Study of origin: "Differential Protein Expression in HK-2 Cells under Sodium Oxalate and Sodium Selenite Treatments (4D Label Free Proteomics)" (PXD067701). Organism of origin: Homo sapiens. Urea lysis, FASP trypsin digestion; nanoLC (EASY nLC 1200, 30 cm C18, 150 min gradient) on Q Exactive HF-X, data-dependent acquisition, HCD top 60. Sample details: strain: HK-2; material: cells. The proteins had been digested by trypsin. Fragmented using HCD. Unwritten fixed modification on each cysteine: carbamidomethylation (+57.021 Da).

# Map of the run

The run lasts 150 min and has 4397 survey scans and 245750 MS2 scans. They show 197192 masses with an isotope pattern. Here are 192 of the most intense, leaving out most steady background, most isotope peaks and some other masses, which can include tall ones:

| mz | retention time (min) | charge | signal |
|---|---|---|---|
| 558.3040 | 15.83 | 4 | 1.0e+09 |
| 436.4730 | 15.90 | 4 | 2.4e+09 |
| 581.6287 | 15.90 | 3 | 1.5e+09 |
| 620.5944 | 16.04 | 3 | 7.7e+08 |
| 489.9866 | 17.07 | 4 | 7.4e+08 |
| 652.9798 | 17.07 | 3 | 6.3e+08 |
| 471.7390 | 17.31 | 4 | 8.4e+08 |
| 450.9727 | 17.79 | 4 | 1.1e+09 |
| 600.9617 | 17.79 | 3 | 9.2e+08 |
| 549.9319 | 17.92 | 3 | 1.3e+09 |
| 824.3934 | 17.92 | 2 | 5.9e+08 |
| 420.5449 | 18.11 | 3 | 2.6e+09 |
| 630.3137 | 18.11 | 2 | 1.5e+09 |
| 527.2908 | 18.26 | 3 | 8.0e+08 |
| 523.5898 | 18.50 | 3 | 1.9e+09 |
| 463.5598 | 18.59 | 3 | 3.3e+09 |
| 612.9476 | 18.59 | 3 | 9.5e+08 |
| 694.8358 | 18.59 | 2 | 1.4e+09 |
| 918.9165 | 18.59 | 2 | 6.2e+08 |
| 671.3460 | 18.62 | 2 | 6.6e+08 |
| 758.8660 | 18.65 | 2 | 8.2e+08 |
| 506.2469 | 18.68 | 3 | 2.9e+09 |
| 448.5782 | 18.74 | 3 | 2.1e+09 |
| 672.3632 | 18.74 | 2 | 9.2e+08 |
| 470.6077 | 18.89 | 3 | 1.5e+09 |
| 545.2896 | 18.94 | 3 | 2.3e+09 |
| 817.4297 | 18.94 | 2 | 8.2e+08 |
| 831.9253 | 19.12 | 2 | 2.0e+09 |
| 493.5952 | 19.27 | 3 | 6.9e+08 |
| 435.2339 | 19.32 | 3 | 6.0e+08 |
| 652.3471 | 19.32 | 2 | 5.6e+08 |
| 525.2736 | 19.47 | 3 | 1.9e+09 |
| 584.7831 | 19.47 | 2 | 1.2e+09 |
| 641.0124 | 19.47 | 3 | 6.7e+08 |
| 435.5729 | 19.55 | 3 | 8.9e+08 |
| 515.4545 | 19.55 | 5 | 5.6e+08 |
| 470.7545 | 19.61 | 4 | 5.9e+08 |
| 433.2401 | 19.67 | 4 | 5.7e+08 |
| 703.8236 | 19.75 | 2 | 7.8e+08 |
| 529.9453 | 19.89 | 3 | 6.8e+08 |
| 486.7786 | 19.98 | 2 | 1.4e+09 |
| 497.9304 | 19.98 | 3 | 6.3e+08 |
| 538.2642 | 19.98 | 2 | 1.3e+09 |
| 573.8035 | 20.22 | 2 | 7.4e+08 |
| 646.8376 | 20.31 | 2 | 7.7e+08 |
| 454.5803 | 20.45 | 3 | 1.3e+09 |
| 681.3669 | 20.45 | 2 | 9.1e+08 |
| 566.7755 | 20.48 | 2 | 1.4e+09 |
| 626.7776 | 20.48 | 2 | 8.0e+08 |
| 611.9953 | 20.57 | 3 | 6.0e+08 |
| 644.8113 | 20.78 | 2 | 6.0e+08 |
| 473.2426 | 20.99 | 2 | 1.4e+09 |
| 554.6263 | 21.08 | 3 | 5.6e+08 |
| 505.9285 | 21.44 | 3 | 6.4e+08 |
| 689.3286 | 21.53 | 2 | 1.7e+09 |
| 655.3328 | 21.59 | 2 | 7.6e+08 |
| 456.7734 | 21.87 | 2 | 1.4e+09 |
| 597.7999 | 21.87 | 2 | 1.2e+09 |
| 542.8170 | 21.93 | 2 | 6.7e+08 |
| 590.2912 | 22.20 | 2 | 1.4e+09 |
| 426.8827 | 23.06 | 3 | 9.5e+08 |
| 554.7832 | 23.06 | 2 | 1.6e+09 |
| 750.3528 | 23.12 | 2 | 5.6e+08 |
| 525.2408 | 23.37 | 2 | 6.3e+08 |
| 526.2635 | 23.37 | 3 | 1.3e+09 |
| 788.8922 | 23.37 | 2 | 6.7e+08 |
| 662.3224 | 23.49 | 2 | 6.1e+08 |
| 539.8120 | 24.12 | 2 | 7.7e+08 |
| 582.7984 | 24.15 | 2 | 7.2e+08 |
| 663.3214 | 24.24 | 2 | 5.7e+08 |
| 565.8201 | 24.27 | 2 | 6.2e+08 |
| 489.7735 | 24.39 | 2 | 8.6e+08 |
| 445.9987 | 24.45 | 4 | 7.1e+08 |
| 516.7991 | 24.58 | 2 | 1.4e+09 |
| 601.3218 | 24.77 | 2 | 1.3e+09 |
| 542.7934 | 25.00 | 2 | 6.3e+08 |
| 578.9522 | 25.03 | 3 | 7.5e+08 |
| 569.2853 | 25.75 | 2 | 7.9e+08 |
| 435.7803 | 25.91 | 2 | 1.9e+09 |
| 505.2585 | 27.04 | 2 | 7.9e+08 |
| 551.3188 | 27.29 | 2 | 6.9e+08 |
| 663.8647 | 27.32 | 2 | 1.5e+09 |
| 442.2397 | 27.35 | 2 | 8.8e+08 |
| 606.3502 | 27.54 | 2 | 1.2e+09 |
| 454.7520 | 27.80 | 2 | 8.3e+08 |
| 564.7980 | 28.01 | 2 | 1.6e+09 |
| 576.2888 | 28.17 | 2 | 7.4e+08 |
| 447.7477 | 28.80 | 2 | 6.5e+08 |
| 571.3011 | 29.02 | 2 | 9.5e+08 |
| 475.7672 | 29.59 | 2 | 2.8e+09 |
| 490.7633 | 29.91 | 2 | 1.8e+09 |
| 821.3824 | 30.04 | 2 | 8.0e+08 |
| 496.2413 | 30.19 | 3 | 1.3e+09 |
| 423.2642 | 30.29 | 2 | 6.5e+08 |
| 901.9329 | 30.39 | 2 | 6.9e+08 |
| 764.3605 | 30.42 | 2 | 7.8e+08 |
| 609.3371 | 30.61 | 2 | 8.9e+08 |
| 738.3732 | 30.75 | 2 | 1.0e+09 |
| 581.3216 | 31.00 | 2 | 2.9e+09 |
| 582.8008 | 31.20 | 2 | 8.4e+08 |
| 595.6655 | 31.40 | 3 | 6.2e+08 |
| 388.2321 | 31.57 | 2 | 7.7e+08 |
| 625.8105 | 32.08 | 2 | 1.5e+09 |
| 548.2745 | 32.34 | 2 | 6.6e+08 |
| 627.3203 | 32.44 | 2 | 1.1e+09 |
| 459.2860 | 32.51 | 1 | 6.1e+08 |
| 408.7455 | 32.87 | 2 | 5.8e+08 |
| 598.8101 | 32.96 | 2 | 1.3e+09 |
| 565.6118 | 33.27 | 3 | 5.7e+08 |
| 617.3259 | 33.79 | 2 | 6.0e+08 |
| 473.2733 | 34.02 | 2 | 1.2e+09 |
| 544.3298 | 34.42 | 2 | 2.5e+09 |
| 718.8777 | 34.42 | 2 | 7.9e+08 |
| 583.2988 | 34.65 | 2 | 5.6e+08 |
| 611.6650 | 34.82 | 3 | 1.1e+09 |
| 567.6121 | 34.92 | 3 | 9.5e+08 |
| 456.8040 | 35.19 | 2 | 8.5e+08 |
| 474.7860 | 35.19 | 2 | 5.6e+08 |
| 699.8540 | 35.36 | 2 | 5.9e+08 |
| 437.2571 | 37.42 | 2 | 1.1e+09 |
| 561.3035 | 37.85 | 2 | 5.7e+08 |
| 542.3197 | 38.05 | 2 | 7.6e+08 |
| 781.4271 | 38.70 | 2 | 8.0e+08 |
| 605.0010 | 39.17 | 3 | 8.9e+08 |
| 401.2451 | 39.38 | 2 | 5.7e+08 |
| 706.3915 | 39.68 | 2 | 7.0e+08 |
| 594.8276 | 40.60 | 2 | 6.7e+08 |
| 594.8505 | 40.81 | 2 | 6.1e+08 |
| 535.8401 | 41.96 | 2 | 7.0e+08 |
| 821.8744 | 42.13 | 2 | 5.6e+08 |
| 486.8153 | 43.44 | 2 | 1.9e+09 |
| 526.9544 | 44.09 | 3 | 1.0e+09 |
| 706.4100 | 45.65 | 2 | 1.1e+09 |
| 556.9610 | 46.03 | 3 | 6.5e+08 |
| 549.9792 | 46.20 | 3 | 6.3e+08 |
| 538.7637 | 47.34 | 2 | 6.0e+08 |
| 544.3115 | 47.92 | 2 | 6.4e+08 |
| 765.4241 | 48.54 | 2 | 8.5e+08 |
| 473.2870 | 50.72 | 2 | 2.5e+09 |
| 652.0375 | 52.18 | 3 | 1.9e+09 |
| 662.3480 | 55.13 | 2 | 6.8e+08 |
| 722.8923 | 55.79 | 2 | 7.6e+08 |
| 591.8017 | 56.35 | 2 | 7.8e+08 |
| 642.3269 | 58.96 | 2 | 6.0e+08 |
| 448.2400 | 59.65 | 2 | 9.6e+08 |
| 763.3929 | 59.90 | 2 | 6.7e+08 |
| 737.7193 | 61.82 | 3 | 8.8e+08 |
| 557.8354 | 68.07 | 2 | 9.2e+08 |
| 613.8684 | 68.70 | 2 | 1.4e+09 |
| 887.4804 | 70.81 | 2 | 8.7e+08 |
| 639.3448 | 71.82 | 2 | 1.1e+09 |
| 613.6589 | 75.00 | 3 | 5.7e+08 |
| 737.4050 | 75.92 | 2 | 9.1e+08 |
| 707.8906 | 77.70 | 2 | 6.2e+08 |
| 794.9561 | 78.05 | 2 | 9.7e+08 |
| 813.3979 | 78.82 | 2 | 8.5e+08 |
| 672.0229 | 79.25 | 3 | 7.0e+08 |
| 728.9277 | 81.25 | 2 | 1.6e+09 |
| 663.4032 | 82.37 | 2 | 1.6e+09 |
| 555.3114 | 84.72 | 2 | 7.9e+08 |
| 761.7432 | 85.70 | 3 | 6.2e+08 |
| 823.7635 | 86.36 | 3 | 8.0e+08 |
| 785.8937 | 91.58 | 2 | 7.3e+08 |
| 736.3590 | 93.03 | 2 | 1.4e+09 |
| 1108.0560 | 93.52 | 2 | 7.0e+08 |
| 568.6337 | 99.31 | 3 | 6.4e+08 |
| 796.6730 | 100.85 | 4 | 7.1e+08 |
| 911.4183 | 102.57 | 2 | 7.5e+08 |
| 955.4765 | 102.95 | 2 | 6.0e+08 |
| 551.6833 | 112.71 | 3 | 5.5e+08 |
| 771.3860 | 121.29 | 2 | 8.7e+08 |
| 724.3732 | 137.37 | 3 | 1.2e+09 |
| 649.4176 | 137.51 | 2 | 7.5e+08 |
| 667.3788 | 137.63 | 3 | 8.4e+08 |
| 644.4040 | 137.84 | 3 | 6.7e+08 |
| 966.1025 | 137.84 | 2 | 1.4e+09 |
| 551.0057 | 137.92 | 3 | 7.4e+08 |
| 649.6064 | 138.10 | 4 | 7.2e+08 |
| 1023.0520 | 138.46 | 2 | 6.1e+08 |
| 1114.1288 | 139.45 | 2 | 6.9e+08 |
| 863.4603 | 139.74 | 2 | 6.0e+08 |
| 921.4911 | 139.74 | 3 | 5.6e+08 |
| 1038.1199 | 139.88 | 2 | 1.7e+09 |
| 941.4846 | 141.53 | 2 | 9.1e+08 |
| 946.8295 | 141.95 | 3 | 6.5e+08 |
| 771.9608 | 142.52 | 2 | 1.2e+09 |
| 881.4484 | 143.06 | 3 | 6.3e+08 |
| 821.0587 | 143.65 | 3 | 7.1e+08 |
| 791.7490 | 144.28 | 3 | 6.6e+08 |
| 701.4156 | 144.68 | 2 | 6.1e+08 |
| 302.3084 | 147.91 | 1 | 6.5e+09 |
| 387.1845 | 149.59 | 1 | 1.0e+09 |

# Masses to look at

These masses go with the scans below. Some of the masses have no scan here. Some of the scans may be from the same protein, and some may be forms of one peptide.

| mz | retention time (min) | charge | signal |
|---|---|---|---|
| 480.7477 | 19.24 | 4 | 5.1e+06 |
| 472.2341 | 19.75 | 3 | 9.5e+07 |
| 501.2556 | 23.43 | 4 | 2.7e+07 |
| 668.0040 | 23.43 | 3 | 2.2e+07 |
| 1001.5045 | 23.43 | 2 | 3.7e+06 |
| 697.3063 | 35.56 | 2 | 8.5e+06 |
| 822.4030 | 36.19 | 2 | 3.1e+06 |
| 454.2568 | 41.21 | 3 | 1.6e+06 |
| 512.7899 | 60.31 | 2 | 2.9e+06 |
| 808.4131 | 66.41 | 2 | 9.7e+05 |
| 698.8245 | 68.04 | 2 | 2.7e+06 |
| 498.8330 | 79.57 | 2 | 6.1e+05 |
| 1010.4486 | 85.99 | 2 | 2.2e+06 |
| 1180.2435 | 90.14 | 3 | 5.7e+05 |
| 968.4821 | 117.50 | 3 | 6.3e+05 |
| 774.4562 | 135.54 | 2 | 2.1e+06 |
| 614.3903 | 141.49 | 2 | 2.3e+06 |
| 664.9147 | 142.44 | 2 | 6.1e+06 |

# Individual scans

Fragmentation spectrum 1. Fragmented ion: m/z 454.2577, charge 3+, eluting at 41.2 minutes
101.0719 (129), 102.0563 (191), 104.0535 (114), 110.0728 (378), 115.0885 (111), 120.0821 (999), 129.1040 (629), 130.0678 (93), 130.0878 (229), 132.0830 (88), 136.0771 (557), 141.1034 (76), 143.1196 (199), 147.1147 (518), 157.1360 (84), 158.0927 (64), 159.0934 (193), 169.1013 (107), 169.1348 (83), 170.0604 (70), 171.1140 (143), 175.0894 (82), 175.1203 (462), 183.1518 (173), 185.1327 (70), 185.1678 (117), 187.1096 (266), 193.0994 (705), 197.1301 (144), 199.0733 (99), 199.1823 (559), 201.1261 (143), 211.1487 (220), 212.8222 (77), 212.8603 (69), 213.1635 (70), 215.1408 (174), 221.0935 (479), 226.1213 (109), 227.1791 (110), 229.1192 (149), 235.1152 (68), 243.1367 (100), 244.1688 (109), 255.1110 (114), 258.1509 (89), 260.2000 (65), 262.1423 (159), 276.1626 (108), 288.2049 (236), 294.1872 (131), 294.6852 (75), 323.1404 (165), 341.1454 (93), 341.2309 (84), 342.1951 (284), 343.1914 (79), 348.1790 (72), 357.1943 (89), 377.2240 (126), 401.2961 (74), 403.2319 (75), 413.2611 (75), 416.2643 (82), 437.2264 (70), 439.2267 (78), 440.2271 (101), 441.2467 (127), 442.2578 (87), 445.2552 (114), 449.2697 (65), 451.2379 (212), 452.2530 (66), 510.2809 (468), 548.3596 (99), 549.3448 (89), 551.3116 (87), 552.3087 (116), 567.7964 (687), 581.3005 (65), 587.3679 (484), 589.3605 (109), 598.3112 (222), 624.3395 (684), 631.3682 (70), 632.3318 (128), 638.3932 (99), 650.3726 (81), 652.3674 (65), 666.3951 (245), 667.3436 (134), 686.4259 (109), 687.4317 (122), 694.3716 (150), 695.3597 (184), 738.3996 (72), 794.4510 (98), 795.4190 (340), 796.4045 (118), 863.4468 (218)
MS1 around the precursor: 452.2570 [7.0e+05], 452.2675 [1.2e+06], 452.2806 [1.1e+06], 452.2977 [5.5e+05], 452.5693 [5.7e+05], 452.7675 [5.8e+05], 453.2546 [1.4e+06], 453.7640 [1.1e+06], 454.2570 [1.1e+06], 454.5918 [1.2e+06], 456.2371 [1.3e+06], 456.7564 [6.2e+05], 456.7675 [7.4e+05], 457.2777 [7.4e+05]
Best hit: LIDRPAPFFER
Conf.: 0.99
Fragment annotation: {"102.0563": "E immonium", "120.0821": "F immonium", "158.0927": "y1-17", "175.1203": "y1", "199.1823": "a2", "226.1213": "y3^2", "227.1791": "b2", "348.1790": "y5^2", "440.2271": "internal DRPA", "451.2379": "y3", "510.2809": "y8^2", "567.7964": "y9^2", "598.3112": "y4", "624.3395": "y10^2", "666.3951": "b6", "695.3597": "y5", "863.4468": "y7"}

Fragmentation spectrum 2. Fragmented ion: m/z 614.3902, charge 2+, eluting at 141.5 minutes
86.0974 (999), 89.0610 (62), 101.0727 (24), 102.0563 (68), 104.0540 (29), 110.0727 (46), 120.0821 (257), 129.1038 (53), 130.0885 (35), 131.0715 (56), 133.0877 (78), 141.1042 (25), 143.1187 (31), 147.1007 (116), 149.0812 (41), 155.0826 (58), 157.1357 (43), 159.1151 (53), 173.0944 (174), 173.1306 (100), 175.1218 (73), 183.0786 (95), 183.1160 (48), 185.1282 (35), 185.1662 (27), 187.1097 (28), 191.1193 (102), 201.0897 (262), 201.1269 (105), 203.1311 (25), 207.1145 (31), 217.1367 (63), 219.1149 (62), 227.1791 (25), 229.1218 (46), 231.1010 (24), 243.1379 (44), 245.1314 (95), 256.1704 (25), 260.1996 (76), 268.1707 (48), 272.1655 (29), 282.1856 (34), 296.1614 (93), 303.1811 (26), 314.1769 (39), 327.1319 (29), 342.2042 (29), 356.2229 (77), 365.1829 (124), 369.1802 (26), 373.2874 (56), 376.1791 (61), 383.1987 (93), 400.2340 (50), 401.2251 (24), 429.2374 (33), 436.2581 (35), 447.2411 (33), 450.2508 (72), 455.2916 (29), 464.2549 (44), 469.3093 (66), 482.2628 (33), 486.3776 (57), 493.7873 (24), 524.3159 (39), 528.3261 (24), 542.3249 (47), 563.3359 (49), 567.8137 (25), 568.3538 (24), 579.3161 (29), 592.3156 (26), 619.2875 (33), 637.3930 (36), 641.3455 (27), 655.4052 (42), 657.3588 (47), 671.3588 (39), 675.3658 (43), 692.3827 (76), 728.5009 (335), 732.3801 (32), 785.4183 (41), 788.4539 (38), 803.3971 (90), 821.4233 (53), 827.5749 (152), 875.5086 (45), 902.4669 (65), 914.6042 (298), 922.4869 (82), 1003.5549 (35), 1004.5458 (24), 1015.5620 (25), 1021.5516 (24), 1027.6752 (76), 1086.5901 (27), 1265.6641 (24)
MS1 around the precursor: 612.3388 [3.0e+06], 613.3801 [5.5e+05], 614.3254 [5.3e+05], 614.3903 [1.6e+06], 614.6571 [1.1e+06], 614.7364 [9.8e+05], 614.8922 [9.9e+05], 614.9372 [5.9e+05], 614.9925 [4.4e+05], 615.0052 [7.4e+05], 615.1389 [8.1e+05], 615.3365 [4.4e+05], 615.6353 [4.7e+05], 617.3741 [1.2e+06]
Best hit: EALSVIELLLK
Conf.: 0.99
Fragment annotation: {"86.0974": "L/I immonium", "102.0563": "a1", "129.1038": "y1-18", "130.0885": "y1-17", "159.1151": "internal SV-28", "173.0944": "a2", "173.1306": "internal LS-28", "183.0786": "b2-18", "183.1160": "internal LS-18", "187.1097": "internal SV", "201.0897": "b2", "201.1269": "internal LS", "227.1791": "internal LL", "243.1379": "internal IE", "260.1996": "y2", "272.1655": "internal ALS", "296.1614": "b3-18", "314.1769": "b3", "342.2042": "internal VIE", "356.2229": "internal IEL", "373.2874": "y3", "383.1987": "b4-18", "429.2374": "internal SVIE", "455.2916": "internal VIEL", "469.3093": "internal IELL", "482.2628": "b5-18", "486.3776": "y4", "728.5009": "y6", "827.5749": "y7", "914.6042": "y8", "1027.6752": "y9"}

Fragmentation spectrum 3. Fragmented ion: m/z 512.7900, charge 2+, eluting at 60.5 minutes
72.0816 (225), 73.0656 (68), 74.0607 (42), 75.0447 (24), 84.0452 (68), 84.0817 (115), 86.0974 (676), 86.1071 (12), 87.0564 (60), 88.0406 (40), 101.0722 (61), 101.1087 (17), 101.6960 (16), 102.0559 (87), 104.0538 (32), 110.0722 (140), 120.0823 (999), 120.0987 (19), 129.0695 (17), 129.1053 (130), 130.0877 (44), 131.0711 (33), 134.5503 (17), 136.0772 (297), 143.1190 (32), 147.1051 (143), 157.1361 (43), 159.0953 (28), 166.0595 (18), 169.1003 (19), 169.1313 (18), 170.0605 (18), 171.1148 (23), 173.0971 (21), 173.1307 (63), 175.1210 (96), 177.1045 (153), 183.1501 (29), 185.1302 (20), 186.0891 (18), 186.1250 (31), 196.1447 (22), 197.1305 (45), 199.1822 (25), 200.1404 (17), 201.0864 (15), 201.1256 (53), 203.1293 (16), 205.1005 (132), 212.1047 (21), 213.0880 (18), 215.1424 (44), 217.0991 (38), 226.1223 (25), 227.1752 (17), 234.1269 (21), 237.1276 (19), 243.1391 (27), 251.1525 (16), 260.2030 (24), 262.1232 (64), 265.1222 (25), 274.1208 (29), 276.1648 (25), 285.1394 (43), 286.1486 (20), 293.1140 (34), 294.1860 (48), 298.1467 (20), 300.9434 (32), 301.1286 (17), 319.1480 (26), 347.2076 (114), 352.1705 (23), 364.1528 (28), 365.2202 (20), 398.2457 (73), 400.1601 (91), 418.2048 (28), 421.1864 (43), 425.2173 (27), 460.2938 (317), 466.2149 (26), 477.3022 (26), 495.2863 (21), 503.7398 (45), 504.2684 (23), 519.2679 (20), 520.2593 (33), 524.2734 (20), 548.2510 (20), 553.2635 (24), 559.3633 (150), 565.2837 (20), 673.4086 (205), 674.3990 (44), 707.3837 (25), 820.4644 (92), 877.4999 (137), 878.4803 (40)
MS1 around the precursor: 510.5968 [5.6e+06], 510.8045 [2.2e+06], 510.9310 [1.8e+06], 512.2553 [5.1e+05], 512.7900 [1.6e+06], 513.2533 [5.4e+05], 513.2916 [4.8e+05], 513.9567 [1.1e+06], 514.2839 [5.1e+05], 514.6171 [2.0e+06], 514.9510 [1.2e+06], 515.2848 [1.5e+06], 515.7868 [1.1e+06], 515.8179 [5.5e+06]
Best hit: FGFNVIATR
Conf.: 0.99
Fragment annotation: {"72.0816": "V immonium", "74.0607": "T immonium", "86.0974": "L/I immonium", "87.0564": "N immonium", "120.0823": "F immonium", "157.1361": "internal IA-28", "175.1210": "y1", "177.1045": "a2", "185.1302": "internal IA", "205.1005": "b2", "234.1269": "internal FN-28", "262.1232": "internal FN", "347.2076": "y3", "352.1705": "b3", "398.2457": "internal NVIA", "460.2938": "y4", "466.2149": "b4", "559.3633": "y5", "565.2837": "b5", "673.4086": "y6", "877.4999": "y8"}

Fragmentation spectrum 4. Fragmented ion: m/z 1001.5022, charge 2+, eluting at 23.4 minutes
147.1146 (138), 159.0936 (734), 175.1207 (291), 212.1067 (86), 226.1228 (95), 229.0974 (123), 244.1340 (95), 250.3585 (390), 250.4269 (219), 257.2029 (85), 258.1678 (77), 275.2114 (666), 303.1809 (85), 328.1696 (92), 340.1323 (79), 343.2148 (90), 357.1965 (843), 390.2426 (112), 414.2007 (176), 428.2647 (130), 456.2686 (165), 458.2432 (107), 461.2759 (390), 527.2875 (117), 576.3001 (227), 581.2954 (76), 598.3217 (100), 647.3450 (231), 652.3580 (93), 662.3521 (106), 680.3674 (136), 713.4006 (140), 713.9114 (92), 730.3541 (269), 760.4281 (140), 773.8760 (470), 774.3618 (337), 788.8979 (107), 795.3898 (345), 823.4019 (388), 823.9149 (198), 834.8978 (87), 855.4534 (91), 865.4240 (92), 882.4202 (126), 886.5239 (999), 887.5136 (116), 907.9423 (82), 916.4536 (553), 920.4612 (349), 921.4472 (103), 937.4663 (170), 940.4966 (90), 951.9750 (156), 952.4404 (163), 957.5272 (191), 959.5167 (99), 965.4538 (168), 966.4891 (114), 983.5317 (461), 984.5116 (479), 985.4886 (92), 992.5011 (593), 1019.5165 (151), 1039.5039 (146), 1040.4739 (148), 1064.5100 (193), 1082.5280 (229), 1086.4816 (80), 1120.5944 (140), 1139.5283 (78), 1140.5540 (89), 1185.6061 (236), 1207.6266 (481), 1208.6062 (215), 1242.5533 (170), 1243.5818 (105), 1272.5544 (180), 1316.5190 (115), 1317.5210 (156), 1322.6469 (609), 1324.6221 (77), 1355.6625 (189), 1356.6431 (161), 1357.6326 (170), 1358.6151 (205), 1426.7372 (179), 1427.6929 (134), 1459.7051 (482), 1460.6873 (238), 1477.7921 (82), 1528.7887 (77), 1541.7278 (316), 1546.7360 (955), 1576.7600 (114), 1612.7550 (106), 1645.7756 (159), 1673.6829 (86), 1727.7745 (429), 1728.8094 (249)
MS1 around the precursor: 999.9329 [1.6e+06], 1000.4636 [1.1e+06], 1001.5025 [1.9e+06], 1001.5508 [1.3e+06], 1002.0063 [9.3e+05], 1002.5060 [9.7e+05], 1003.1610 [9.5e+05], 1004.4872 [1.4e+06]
Best hit: VAWVSHDSTVCLADADKK
Conf.: 0.99
Fragment annotation: {"147.1146": "y1", "159.0936": "W immonium", "244.1340": "internal DK", "275.2114": "y2", "357.1965": "b3", "390.2426": "y3", "456.2686": "b4", "461.2759": "y4", "576.3001": "y5", "647.3450": "y6", "662.3521": "b6-18", "680.3674": "b6", "730.3541": "y13^2", "760.4281": "y7", "773.8760": "y14^2", "795.3898": "b7", "823.4019": "y15^2", "882.4202": "b8", "907.9423": "y16-17^2", "916.4536": "y16^2", "920.4612": "y8", "951.9750": "y17^2", "965.4538": "b9-18", "992.5011": "precursor-18^2", "1019.5165": "y9", "1064.5100": "b10-18", "1082.5280": "b10", "1120.5944": "y10", "1207.6266": "y11", "1242.5533": "b11", "1322.6469": "y12", "1355.6625": "b12", "1459.7051": "y13", "1541.7278": "b14", "1546.7360": "y14", "1612.7550": "b15", "1645.7756": "y15", "1727.7745": "b16"}

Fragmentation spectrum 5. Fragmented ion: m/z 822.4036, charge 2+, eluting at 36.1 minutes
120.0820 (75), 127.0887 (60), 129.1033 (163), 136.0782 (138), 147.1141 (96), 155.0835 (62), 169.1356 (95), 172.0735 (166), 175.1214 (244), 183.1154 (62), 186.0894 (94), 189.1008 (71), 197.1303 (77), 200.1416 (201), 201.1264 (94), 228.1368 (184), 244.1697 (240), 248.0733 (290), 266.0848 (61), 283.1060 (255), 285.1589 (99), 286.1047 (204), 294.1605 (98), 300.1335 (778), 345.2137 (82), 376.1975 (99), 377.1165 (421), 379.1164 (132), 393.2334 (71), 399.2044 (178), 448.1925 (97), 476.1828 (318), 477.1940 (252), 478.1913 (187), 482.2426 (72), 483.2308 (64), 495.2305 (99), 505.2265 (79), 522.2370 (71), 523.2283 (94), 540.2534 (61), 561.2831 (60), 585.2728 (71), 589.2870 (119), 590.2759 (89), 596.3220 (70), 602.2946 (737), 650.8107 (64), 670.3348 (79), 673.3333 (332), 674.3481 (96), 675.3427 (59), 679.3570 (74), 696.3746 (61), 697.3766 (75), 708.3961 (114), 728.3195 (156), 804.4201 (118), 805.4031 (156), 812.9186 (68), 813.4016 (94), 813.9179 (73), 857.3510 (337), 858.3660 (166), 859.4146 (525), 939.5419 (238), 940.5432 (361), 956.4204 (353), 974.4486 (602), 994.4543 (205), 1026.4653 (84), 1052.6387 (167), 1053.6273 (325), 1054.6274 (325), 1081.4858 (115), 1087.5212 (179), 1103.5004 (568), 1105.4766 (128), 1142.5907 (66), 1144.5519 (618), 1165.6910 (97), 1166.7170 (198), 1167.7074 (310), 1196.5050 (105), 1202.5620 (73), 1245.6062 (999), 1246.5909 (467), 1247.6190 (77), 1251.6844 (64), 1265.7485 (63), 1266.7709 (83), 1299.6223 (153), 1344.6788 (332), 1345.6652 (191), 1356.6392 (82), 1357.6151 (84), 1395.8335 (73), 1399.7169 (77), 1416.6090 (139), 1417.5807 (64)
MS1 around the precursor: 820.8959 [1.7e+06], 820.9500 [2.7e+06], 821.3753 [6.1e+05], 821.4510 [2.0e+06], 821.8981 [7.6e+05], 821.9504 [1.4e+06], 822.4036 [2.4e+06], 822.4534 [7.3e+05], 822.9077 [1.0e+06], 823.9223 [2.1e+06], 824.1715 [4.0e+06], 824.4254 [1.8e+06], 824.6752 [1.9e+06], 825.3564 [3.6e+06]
Best hit: NGQVTGIDWAPESNR
Conf.: 0.99
Fragment annotation: {"172.0735": "b2", "175.1214": "y1", "283.1060": "b3-17", "285.1589": "internal GQV", "300.1335": "b3", "376.1975": "y3", "399.2044": "b4", "482.2426": "b5-18", "483.2308": "b5-17", "540.2534": "b6-17", "585.2728": "y5-17", "602.2946": "y5", "673.3333": "y6", "813.4016": "precursor-18^2", "859.4146": "y7", "956.4204": "y8-18", "974.4486": "y8", "1087.5212": "y9", "1144.5519": "y10", "1245.6062": "y11", "1344.6788": "y12"}

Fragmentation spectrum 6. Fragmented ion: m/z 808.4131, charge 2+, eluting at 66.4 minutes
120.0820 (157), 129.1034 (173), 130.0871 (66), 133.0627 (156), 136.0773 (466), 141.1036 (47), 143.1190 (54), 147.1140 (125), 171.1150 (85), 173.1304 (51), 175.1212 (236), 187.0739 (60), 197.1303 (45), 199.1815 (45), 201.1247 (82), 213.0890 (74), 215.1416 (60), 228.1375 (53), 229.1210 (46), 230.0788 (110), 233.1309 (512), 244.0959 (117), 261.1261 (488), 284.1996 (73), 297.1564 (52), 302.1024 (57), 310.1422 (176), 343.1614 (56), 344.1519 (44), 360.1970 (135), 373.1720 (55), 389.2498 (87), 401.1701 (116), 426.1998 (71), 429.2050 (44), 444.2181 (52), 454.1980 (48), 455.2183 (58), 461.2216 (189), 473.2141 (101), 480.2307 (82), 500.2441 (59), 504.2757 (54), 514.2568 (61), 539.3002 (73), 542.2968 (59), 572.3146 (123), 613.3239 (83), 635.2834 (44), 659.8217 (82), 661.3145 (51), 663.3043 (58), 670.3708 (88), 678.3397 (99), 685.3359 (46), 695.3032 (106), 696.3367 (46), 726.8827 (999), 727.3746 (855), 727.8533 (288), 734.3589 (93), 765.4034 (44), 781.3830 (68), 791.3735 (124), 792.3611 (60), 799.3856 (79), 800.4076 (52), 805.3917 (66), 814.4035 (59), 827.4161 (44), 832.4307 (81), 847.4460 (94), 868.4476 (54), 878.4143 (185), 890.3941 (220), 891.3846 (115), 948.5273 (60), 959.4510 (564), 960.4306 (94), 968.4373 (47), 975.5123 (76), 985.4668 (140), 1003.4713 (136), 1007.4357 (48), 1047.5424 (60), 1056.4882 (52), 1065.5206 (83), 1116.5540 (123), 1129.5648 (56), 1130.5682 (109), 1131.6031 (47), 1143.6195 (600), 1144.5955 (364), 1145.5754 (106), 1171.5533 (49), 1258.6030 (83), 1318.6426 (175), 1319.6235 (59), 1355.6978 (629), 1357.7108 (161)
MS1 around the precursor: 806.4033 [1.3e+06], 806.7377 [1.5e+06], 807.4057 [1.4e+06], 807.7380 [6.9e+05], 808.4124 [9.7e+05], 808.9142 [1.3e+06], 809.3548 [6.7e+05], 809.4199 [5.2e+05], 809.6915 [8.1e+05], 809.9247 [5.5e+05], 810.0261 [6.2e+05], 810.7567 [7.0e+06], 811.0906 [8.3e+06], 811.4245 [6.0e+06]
Best hit: YPPDPAQLTEDITR
Conf.: 0.99
Fragment annotation: {"136.0773": "Y immonium", "175.1212": "y1", "233.1309": "a2", "261.1261": "b2", "297.1564": "internal PAQ", "310.1422": "internal PPD", "389.2498": "y3", "504.2757": "y4", "572.3146": "y10^2", "678.3397": "y12^2", "726.8827": "y13^2", "734.3589": "y6", "799.3856": "precursor-18^2", "847.4460": "y7", "975.5123": "y8", "1143.6195": "y10", "1258.6030": "y11", "1355.6978": "y12"}

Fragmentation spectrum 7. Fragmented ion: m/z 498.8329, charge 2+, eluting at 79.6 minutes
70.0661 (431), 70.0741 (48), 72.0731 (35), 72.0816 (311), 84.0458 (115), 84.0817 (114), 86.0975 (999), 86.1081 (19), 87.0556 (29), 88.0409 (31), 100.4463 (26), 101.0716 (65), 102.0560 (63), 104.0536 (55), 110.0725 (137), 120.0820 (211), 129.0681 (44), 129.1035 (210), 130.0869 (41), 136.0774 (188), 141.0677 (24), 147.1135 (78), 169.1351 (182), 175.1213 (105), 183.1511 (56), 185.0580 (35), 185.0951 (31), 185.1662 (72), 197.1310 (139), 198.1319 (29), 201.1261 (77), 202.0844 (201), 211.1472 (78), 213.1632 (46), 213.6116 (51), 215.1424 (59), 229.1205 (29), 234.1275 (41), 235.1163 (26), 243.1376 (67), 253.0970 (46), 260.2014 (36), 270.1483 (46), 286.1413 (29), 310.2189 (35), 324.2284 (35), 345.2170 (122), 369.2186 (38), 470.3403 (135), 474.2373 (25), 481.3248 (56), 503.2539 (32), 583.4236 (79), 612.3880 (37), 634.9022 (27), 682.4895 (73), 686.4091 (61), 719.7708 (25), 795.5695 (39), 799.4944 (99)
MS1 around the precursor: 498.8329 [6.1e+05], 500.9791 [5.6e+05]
Best hit: SNIVIPLIK
Conf.: 0.99
Fragment annotation: {"70.0661": "P immonium", "72.0816": "V immonium", "84.0817": "K-17 immonium", "86.0975": "L/I immonium", "87.0556": "N immonium", "129.1035": "y1-18", "130.0869": "y1-17", "147.1135": "y1", "183.1511": "internal IP-28", "185.0580": "b2-17", "185.1662": "internal IV-28", "202.0844": "b2", "211.1472": "internal IP", "213.1632": "internal IV", "260.2014": "y2", "470.3403": "y4", "583.4236": "y5", "682.4895": "y6", "795.5695": "y7"}

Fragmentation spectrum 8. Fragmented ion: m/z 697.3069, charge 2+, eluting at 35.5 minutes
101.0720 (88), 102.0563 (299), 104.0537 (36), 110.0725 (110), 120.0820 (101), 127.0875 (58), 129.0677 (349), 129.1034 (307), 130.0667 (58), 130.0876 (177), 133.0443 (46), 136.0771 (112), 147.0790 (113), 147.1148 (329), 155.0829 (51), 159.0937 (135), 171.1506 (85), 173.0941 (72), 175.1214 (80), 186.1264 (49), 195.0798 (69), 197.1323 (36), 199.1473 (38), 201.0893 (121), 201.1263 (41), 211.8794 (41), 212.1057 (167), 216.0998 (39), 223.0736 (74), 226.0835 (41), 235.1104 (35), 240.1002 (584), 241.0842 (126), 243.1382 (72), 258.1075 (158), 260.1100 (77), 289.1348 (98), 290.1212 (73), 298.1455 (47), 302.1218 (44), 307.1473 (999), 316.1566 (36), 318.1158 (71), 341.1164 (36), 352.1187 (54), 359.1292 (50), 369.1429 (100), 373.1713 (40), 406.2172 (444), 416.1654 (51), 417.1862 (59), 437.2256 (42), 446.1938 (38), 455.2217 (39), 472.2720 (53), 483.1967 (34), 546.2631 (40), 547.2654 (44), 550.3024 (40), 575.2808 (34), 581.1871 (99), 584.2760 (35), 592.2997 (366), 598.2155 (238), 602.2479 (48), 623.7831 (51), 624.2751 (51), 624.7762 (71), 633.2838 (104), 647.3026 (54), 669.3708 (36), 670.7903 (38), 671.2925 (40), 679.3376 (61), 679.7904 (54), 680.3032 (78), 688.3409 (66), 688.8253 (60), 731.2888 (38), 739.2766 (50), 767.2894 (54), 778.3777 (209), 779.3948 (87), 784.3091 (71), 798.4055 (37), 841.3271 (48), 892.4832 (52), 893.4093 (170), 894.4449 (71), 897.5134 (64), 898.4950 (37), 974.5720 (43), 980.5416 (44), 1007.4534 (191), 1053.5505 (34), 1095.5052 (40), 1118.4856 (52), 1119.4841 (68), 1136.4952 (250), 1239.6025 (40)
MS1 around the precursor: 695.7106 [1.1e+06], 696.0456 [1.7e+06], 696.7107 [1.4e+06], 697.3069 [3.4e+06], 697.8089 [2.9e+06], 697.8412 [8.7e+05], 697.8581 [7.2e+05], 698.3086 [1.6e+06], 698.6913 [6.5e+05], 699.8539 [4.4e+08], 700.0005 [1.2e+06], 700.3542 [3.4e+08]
Best hit: EQENDWWVCK
Conf.: 0.99
Fragment annotation: {"101.0720": "Q immonium", "102.0563": "a1", "129.1034": "y1-18", "130.0876": "y1-17", "133.0443": "C(cam) immonium", "147.1148": "y1", "159.0937": "W immonium", "240.1002": "b2-18", "241.0842": "b2-17", "260.1100": "internal VC", "289.1348": "y2-18", "290.1212": "y2-17", "307.1473": "y2", "369.1429": "b3-18", "373.1713": "internal WW", "406.2172": "y3", "446.1938": "internal WVC", "592.2997": "y4", "598.2155": "b5-18", "602.2479": "internal NDWW", "623.7831": "y9-18^2", "624.2751": "y9-17^2", "624.7762": "y9-17^2 13C", "778.3777": "y5", "893.4093": "y6", "1007.4534": "y7", "1118.4856": "y8-18", "1119.4841": "y8-18 13C", "1136.4952": "y8"}

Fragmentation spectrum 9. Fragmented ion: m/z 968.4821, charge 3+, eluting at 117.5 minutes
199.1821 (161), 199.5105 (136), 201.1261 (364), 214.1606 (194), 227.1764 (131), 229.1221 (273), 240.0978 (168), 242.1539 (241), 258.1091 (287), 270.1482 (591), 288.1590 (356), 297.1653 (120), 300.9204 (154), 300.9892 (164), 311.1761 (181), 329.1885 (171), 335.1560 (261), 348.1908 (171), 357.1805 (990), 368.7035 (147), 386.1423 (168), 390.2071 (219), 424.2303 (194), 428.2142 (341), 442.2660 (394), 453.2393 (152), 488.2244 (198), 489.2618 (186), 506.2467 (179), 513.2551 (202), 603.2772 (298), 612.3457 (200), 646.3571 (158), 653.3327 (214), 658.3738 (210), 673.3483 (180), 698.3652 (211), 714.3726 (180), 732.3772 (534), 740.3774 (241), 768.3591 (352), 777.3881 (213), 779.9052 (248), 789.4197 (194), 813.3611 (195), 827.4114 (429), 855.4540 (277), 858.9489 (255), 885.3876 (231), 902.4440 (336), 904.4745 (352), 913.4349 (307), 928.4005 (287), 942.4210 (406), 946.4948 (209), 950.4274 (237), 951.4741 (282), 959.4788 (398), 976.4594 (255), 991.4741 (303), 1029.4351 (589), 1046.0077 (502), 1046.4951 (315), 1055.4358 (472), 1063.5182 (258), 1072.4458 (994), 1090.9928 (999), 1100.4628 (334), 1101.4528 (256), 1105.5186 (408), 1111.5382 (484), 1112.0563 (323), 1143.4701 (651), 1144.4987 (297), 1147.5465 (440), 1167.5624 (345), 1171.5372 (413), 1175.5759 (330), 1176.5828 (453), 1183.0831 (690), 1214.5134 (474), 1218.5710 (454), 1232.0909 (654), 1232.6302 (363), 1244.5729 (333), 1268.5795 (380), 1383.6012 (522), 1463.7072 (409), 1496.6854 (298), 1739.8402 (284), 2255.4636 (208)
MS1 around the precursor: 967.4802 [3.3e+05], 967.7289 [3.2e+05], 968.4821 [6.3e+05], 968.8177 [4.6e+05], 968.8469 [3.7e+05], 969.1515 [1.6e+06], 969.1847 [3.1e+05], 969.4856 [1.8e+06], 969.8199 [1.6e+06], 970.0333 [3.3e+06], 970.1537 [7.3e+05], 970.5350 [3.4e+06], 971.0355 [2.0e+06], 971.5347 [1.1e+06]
Best hit: STVLSLDWHPNNVLLAAGSCDFK(+43.01)CR
Conf.: 0.40
Fragment annotation: {"270.1482": "b3-18", "288.1590": "b3", "335.1560": "y2", "506.2467": "y3", "653.3327": "y4", "698.3652": "b7-18", "732.3772": "b13^2", "768.3591": "y5", "779.9052": "b14-18^2", "827.4114": "y14^2", "902.4440": "b8", "928.4005": "y6", "1055.4358": "y8-17", "1072.4458": "y8", "1143.4701": "y9", "1214.5134": "y10", "1232.6302": "b11-18", "1463.7072": "b13"}

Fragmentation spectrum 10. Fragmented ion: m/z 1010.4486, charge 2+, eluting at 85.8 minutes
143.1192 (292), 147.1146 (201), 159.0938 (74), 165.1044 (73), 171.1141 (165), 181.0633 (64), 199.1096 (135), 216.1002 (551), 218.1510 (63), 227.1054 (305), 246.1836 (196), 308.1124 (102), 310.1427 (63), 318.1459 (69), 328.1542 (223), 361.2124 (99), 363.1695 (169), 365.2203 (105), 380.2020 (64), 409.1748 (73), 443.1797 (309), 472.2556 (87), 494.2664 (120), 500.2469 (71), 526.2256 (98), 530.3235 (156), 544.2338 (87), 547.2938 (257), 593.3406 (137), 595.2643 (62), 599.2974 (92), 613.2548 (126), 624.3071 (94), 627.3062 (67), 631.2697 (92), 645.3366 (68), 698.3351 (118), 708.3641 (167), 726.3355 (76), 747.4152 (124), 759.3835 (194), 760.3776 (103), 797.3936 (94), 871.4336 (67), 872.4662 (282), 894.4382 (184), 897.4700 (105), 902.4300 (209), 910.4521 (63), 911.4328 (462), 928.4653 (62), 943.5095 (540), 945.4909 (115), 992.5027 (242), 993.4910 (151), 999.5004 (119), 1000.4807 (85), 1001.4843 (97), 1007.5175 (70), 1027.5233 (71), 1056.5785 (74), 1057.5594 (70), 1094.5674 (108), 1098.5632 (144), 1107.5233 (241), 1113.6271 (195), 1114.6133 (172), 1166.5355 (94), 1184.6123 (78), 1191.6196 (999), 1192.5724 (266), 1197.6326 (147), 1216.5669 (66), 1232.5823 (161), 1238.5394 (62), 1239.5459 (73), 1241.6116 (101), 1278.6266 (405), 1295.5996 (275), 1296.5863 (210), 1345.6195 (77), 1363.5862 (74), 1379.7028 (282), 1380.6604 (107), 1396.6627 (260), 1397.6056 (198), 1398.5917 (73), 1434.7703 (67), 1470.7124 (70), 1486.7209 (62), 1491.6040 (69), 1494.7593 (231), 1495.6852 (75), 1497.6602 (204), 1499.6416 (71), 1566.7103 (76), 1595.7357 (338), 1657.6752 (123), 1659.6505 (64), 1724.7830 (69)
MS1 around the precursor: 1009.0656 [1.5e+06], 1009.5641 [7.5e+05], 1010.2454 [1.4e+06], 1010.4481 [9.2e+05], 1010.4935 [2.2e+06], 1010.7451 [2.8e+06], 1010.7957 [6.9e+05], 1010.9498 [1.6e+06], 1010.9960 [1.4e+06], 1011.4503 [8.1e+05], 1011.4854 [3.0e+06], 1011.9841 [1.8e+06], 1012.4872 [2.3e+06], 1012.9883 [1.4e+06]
Best hit: SQFCTTGMDGGMSIWDVK
Conf.: 0.99
Fragment annotation: {"147.1146": "y1", "159.0938": "W immonium", "216.1002": "b2", "246.1836": "y2", "361.2124": "y3", "363.1695": "b3", "547.2938": "y4", "747.4152": "y6", "992.5027": "y9", "1107.5233": "y10", "1238.5394": "y11", "1239.5459": "y11 13C", "1295.5996": "y12", "1396.6627": "y13", "1497.6602": "y14", "1659.6505": "b15"}

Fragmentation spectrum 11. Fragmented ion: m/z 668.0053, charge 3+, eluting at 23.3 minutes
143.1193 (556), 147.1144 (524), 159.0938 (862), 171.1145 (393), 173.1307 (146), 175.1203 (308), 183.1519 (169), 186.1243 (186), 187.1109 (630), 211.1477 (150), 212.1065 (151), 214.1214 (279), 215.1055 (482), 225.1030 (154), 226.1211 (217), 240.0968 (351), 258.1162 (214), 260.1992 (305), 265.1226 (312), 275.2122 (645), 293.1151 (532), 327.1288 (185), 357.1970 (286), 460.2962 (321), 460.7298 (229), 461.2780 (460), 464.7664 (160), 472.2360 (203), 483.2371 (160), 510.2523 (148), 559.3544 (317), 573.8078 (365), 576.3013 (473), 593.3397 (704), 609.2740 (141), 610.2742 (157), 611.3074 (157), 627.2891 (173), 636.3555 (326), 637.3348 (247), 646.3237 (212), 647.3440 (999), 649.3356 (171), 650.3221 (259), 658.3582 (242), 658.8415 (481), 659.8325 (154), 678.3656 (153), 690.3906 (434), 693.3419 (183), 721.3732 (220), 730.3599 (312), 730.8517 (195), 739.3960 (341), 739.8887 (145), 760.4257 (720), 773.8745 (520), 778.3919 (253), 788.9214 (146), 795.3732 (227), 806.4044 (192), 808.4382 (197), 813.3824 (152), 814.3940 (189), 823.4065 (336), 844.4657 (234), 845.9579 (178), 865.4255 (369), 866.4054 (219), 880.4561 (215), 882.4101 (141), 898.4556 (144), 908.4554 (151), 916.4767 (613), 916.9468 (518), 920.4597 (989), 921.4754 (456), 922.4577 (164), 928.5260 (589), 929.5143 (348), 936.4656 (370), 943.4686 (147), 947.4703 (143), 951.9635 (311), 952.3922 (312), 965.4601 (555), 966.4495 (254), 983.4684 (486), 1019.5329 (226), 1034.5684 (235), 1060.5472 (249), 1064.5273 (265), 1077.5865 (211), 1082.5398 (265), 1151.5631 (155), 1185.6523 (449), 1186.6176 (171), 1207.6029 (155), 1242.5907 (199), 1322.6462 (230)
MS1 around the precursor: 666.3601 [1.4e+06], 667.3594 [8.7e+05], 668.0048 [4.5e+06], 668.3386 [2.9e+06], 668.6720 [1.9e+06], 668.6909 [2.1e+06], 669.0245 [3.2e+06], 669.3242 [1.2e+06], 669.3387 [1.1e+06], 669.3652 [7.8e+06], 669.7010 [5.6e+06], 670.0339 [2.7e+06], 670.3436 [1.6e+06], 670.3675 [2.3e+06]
The same neutral mass as scan 4, in a different charge state and at about the same time. Recurring here: that scan's y8, y9, y11, y12, y13^2, y14^2, y15^2 and y17^2.
Best hit: VAWVSHDSTVCLADADKK
Conf.: 0.99
Fragment annotation: {"143.1193": "a2", "147.1144": "y1", "159.0938": "W immonium", "171.1145": "b2", "187.1109": "y3-17^2", "275.2122": "y2", "357.1970": "b3", "460.7298": "y8^2", "461.2780": "y4", "483.2371": "b9-18^2", "510.2523": "internal WVSH", "576.3013": "y5", "647.3440": "y6", "730.3599": "y13^2", "760.4257": "y7", "773.8745": "y14^2", "795.3732": "b7", "814.3940": "y15-18^2", "823.4065": "y15^2", "882.4101": "b8", "920.4597": "y8", "943.4686": "y17-17^2", "951.9635": "y17^2", "965.4601": "b9-18", "983.4684": "b9", "1019.5329": "y9", "1064.5273": "b10-18", "1082.5398": "b10", "1207.6029": "y11", "1242.5907": "b11", "1322.6462": "y12"}

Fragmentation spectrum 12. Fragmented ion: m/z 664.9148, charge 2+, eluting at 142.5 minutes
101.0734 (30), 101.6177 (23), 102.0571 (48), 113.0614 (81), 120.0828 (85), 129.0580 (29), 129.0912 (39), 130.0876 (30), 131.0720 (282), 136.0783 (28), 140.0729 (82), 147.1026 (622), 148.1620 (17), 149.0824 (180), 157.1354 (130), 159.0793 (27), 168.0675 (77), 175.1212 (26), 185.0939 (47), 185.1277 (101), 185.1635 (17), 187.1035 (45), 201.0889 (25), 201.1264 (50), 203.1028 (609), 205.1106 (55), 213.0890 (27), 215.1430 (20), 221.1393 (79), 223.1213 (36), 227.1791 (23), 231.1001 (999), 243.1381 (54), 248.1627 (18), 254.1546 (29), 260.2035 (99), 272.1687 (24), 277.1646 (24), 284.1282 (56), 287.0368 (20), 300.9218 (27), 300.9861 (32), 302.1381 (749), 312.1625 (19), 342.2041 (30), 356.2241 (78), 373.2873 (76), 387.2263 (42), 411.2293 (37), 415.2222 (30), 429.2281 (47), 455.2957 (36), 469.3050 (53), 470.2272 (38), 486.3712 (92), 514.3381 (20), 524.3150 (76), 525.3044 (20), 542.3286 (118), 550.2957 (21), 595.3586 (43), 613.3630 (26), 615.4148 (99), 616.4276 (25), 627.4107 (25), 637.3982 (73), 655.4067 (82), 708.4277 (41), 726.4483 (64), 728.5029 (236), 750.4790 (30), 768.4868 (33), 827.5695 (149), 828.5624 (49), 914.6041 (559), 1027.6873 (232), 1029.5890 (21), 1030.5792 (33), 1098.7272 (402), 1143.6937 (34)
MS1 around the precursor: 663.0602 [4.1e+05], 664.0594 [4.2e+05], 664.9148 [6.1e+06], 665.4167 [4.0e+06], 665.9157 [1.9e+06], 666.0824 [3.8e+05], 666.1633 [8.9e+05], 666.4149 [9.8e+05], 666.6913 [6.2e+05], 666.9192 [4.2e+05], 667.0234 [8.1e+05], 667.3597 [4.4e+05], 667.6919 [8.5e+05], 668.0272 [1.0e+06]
Compared with scan 2, this peptide measures about 101.05 Da heavier. Recurring here: that scan's y3, y4, y6, y7, y8 and y9. Moved by the same mass: scan 2's b2 to 302.1381 (b3 here), b3 to 415.2222 (b4 here).
Best hit: TEALSVIELLLK
Conf.: 0.99
Fragment annotation: {"102.0571": "E immonium", "130.0876": "y1-17", "201.0889": "internal EA", "201.1264": "internal LS", "203.1028": "a2", "213.0890": "b2-18", "215.1430": "internal IE-28", "227.1791": "internal LL", "231.1001": "b2", "243.1381": "internal IE", "284.1282": "b3-18", "302.1381": "b3", "342.2041": "internal VIE", "356.2241": "internal IEL", "373.2873": "y3", "387.2263": "a4", "415.2222": "b4", "469.3050": "internal IELL", "486.3712": "y4", "615.4148": "y5", "728.5029": "y6", "827.5695": "y7", "914.6041": "y8", "1027.6873": "y9", "1098.7272": "y10"}

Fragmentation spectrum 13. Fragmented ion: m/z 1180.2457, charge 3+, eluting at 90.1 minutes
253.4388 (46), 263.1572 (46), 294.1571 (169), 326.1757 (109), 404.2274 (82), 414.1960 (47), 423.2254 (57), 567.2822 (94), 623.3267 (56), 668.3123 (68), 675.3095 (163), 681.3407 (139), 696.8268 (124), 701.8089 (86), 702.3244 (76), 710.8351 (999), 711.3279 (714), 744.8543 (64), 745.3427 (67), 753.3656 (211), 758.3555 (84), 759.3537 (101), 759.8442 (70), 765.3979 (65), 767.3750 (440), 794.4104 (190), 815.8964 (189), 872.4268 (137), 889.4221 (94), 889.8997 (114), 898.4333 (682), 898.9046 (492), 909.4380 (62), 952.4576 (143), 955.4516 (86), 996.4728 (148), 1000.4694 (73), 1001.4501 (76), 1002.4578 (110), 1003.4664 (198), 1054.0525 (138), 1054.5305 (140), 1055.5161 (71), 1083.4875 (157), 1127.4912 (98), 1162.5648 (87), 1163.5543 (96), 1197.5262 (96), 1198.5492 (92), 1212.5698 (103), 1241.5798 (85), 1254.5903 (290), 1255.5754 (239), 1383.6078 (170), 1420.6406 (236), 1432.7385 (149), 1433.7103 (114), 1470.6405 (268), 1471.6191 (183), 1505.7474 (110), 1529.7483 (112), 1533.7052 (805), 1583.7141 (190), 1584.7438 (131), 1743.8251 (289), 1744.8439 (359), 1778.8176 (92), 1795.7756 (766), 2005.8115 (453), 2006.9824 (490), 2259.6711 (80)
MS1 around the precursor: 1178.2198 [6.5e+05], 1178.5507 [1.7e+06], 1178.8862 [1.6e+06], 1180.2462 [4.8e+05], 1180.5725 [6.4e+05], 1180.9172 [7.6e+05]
Best hit: GHVTWSFHGPENAIPIPDLSEGNSSDINYQTR
Conf.: 0.99
Fragment annotation: {"294.1571": "b3", "404.2274": "y3", "423.2254": "internal PIPD", "567.2822": "y4", "668.3123": "b6", "675.3095": "b12^2", "681.3407": "y5", "701.8089": "b13-18^2", "710.8351": "b13^2", "758.3555": "b14-18^2", "767.3750": "b14^2", "794.4104": "y6", "815.8964": "b15^2", "872.4268": "b16^2", "889.8997": "y16-17^2", "909.4380": "y7", "952.4576": "b8", "996.4728": "y8", "1003.4664": "y18^2", "1083.4875": "y9", "1162.5648": "b22-18^2", "1197.5262": "y10", "1254.5903": "y11", "1383.6078": "y12", "1420.6406": "b13", "1470.6405": "y13", "1533.7052": "b14", "1583.7141": "y14", "1778.8176": "y16-17", "1795.7756": "y16"}

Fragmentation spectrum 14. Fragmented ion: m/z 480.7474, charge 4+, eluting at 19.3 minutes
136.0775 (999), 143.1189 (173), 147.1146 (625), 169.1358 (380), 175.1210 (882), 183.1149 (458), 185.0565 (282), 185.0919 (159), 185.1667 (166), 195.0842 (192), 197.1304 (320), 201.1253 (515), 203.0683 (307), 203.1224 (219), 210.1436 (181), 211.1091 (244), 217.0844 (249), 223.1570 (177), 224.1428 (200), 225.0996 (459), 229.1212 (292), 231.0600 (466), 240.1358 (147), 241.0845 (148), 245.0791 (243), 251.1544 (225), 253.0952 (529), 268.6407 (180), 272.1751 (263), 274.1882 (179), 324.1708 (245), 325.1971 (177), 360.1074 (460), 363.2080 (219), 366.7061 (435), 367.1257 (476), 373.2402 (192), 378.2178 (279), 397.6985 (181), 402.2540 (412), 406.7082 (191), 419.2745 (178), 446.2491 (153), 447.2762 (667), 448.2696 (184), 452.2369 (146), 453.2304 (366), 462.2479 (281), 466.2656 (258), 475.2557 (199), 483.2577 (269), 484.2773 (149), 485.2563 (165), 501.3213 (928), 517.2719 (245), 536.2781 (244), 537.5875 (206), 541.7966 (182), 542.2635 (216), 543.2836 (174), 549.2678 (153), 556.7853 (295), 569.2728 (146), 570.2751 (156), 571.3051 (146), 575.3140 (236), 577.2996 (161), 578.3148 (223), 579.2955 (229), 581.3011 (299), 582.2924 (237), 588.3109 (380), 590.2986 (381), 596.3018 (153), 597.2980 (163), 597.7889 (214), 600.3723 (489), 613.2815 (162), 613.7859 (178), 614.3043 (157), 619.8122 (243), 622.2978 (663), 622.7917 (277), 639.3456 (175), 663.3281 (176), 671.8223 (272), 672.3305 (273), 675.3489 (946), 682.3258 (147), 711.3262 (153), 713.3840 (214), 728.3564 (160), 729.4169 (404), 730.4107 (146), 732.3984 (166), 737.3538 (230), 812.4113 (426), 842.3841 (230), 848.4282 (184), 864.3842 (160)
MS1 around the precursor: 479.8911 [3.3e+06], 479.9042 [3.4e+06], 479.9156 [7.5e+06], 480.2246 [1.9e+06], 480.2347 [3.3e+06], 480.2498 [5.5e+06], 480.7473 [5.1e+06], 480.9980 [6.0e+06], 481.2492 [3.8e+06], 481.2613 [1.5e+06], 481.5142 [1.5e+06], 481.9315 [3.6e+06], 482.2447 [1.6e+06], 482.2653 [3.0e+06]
Best hit: PVLHMVSSEQHSADLNR
Conf.: 0.99
Fragment annotation: {"169.1358": "a2", "175.1210": "y1", "197.1304": "b2", "224.1428": "b4^2", "397.6985": "y7-18^2", "402.2540": "y3", "406.7082": "y7^2", "447.2762": "b4", "517.2719": "y4", "537.5875": "y14^3", "578.3148": "b5", "588.3109": "y5", "613.2815": "y11-18^2", "613.7859": "y11-17^2", "614.3043": "b11-18^2", "622.2978": "y11^2", "671.8223": "y12^2", "675.3489": "y6", "728.3564": "y13-18^2", "737.3538": "y13^2", "812.4113": "y7"}

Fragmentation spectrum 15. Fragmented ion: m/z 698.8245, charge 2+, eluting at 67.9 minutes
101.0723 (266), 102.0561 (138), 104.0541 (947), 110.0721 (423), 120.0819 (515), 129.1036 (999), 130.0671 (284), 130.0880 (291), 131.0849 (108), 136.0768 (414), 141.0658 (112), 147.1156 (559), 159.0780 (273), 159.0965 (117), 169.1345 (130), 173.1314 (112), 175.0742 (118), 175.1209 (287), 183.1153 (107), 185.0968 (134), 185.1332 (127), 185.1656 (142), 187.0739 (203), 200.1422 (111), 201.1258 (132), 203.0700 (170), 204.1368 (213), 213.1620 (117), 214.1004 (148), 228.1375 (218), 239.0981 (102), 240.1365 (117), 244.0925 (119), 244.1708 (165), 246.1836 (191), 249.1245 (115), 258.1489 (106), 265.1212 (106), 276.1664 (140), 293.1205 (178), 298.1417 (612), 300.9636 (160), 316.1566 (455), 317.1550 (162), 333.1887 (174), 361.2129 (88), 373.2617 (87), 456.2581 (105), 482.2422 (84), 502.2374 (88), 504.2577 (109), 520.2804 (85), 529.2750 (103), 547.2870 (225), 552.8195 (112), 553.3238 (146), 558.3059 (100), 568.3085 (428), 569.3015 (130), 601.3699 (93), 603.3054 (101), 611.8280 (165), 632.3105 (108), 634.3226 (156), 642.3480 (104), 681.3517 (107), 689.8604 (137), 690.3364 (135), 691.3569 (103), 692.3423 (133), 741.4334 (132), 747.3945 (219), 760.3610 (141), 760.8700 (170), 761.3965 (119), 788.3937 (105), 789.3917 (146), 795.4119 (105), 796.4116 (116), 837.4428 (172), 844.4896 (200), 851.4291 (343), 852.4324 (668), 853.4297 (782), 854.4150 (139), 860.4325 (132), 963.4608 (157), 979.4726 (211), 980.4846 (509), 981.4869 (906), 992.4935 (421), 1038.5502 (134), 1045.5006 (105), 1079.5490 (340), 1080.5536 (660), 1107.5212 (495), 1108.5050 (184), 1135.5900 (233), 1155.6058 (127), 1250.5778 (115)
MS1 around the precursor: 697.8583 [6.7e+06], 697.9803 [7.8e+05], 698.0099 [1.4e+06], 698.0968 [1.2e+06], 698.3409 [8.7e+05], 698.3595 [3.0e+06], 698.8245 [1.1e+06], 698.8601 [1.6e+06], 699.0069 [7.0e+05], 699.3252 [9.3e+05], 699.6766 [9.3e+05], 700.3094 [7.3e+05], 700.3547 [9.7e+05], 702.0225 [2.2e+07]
Compared with scan 10, the neutral mass is about 623.25 Da lighter. Recurring here: that scan's y1, y2, y3, y4, y9 and y10.
Best hit: TGMDGGMSIWDVK
Conf.: 0.99
Fragment annotation: {"104.0541": "M immonium", "129.1036": "y1-18", "130.0880": "y1-17", "131.0849": "a2", "141.0658": "b2-18", "147.1156": "y1", "159.0780": "b2", "246.1836": "y2", "361.2129": "y3", "529.2750": "y4-18", "547.2870": "y4", "747.3945": "y6", "860.4325": "y7-18", "992.4935": "y9", "1107.5212": "y10"}

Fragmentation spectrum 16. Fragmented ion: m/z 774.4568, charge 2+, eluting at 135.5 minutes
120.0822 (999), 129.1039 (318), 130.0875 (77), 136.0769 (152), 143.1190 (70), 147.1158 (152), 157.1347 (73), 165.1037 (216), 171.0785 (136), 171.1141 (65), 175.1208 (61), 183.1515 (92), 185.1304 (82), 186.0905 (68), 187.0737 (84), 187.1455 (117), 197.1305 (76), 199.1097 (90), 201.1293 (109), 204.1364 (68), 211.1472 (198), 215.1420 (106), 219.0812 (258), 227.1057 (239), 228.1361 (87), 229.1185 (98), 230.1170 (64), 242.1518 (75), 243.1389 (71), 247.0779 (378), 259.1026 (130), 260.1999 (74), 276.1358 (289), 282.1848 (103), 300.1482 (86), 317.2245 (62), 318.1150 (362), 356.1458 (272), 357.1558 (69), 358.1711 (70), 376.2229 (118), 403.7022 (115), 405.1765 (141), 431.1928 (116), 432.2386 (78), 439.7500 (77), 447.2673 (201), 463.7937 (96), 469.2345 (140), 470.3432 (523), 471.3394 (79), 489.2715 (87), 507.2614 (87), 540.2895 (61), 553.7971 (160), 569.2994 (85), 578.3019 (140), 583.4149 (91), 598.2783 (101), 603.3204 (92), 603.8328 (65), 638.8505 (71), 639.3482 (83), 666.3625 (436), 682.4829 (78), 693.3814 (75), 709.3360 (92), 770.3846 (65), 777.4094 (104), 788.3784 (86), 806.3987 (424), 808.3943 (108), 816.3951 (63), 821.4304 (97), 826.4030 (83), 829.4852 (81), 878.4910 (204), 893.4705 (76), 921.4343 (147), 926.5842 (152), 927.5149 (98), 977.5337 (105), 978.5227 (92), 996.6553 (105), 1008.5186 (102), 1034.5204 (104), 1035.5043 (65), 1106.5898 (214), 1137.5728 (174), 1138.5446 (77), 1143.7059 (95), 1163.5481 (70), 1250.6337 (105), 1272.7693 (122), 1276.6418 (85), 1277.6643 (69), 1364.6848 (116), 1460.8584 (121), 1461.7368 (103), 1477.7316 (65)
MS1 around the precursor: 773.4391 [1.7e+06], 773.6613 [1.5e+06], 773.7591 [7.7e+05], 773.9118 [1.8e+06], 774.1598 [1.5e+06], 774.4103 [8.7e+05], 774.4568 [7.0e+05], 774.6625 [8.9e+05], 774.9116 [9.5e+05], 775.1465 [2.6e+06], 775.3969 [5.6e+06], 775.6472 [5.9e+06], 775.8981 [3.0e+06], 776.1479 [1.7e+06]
Against scan 7, this peptide measures about 551.25 Da heavier. Recurring here: scan 7's y2, y5 and y6.
Best hit: FQEFSNIVIPLIK
Conf.: 0.99
Fragment annotation: {"120.0822": "F immonium", "129.1039": "y1-18", "130.0875": "y1-17", "259.1026": "b2-17", "260.1999": "y2", "276.1358": "b2", "405.1765": "b3", "583.4149": "y5", "682.4829": "y6", "996.6553": "y9", "1143.7059": "y10", "1272.7693": "y11"}
Further peaks fit a co-eluting peptide: KGPAPELQGVEVALAPEELELDPMAMTQK, 4+, precursor 773.66. Ions: y3 376.2229, y4 507.2614, y5 578.3019, y6 709.3360, b11 1106.5898, y10 1163.5481

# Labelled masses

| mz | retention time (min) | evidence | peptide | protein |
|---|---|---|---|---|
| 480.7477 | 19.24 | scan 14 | PVLHMVSSEQHSADLNR | PTPN12 |
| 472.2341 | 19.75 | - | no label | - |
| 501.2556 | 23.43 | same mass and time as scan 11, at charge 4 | VAWVSHDSTVCLADADKK | ARPC1B |
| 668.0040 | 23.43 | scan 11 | VAWVSHDSTVCLADADKK | ARPC1B |
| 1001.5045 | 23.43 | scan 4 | VAWVSHDSTVCLADADKK | ARPC1B |
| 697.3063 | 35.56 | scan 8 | EQENDWWVCK | ARPC1B |
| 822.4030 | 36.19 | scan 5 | NGQVTGIDWAPESNR | ARPC1B |
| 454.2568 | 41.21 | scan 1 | LIDRPAPFFER | EPB41L1 |
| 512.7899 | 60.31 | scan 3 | FGFNVIATR | ECPAS |
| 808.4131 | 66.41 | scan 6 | YPPDPAQLTEDITR | EPB41L1 (or a close relative) |
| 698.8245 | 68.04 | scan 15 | TGMDGGMSIWDVK | ARPC1B |
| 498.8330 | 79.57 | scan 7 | SNIVIPLIK | ECPAS |
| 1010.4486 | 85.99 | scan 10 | SQFCTTGMDGGMSIWDVK | ARPC1B |
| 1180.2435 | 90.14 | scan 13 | GHVTWSFHGPENAIPIPDLSEGNSSDINYQTR | PTPN12 |
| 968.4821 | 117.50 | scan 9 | STVLSLDWHPNNVLLAAGSCDFK(+43.01)CR (only a guess) | ARPC1B (or a close relative), if the peptide is right |
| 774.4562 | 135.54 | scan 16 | FQEFSNIVIPLIK | ECPAS |
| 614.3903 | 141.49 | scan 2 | EALSVIELLLK | ECPAS |
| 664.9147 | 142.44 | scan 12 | TEALSVIELLLK | ECPAS |

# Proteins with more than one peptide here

- Scans 1 and 6: 2 peptides of Band 4.1-like protein 1 (EPB41L1, Q9H4G0). These scans cover residues 176-189 and 409-419 of its 881 residues. 1 of the peptides could also come from a close relative.
- Scans 2, 3, 7, 12 and 16: 5 peptides of Proteasome adapter and scaffold protein ECM29 (ECPAS, Q5VYK3). These scans cover residues 1103-1111, 1651-1663 and 1785-1796 of its 1845 residues.
- Scans 4, 5, 8, 10, 11 and 15: 5 peptides of Actin-related protein 2/3 complex subunit 1B (ARPC1B, O15143). These scans cover residues 52-66, 126-135, 217-234 and 343-360 of its 372 residues. Scan 9 may belong here too.
- Scans 13 and 14: 2 peptides of Tyrosine-protein phosphatase non-receptor type 12 (PTPN12, Q05209). These scans cover residues 391-407 and 532-563 of its 780 residues.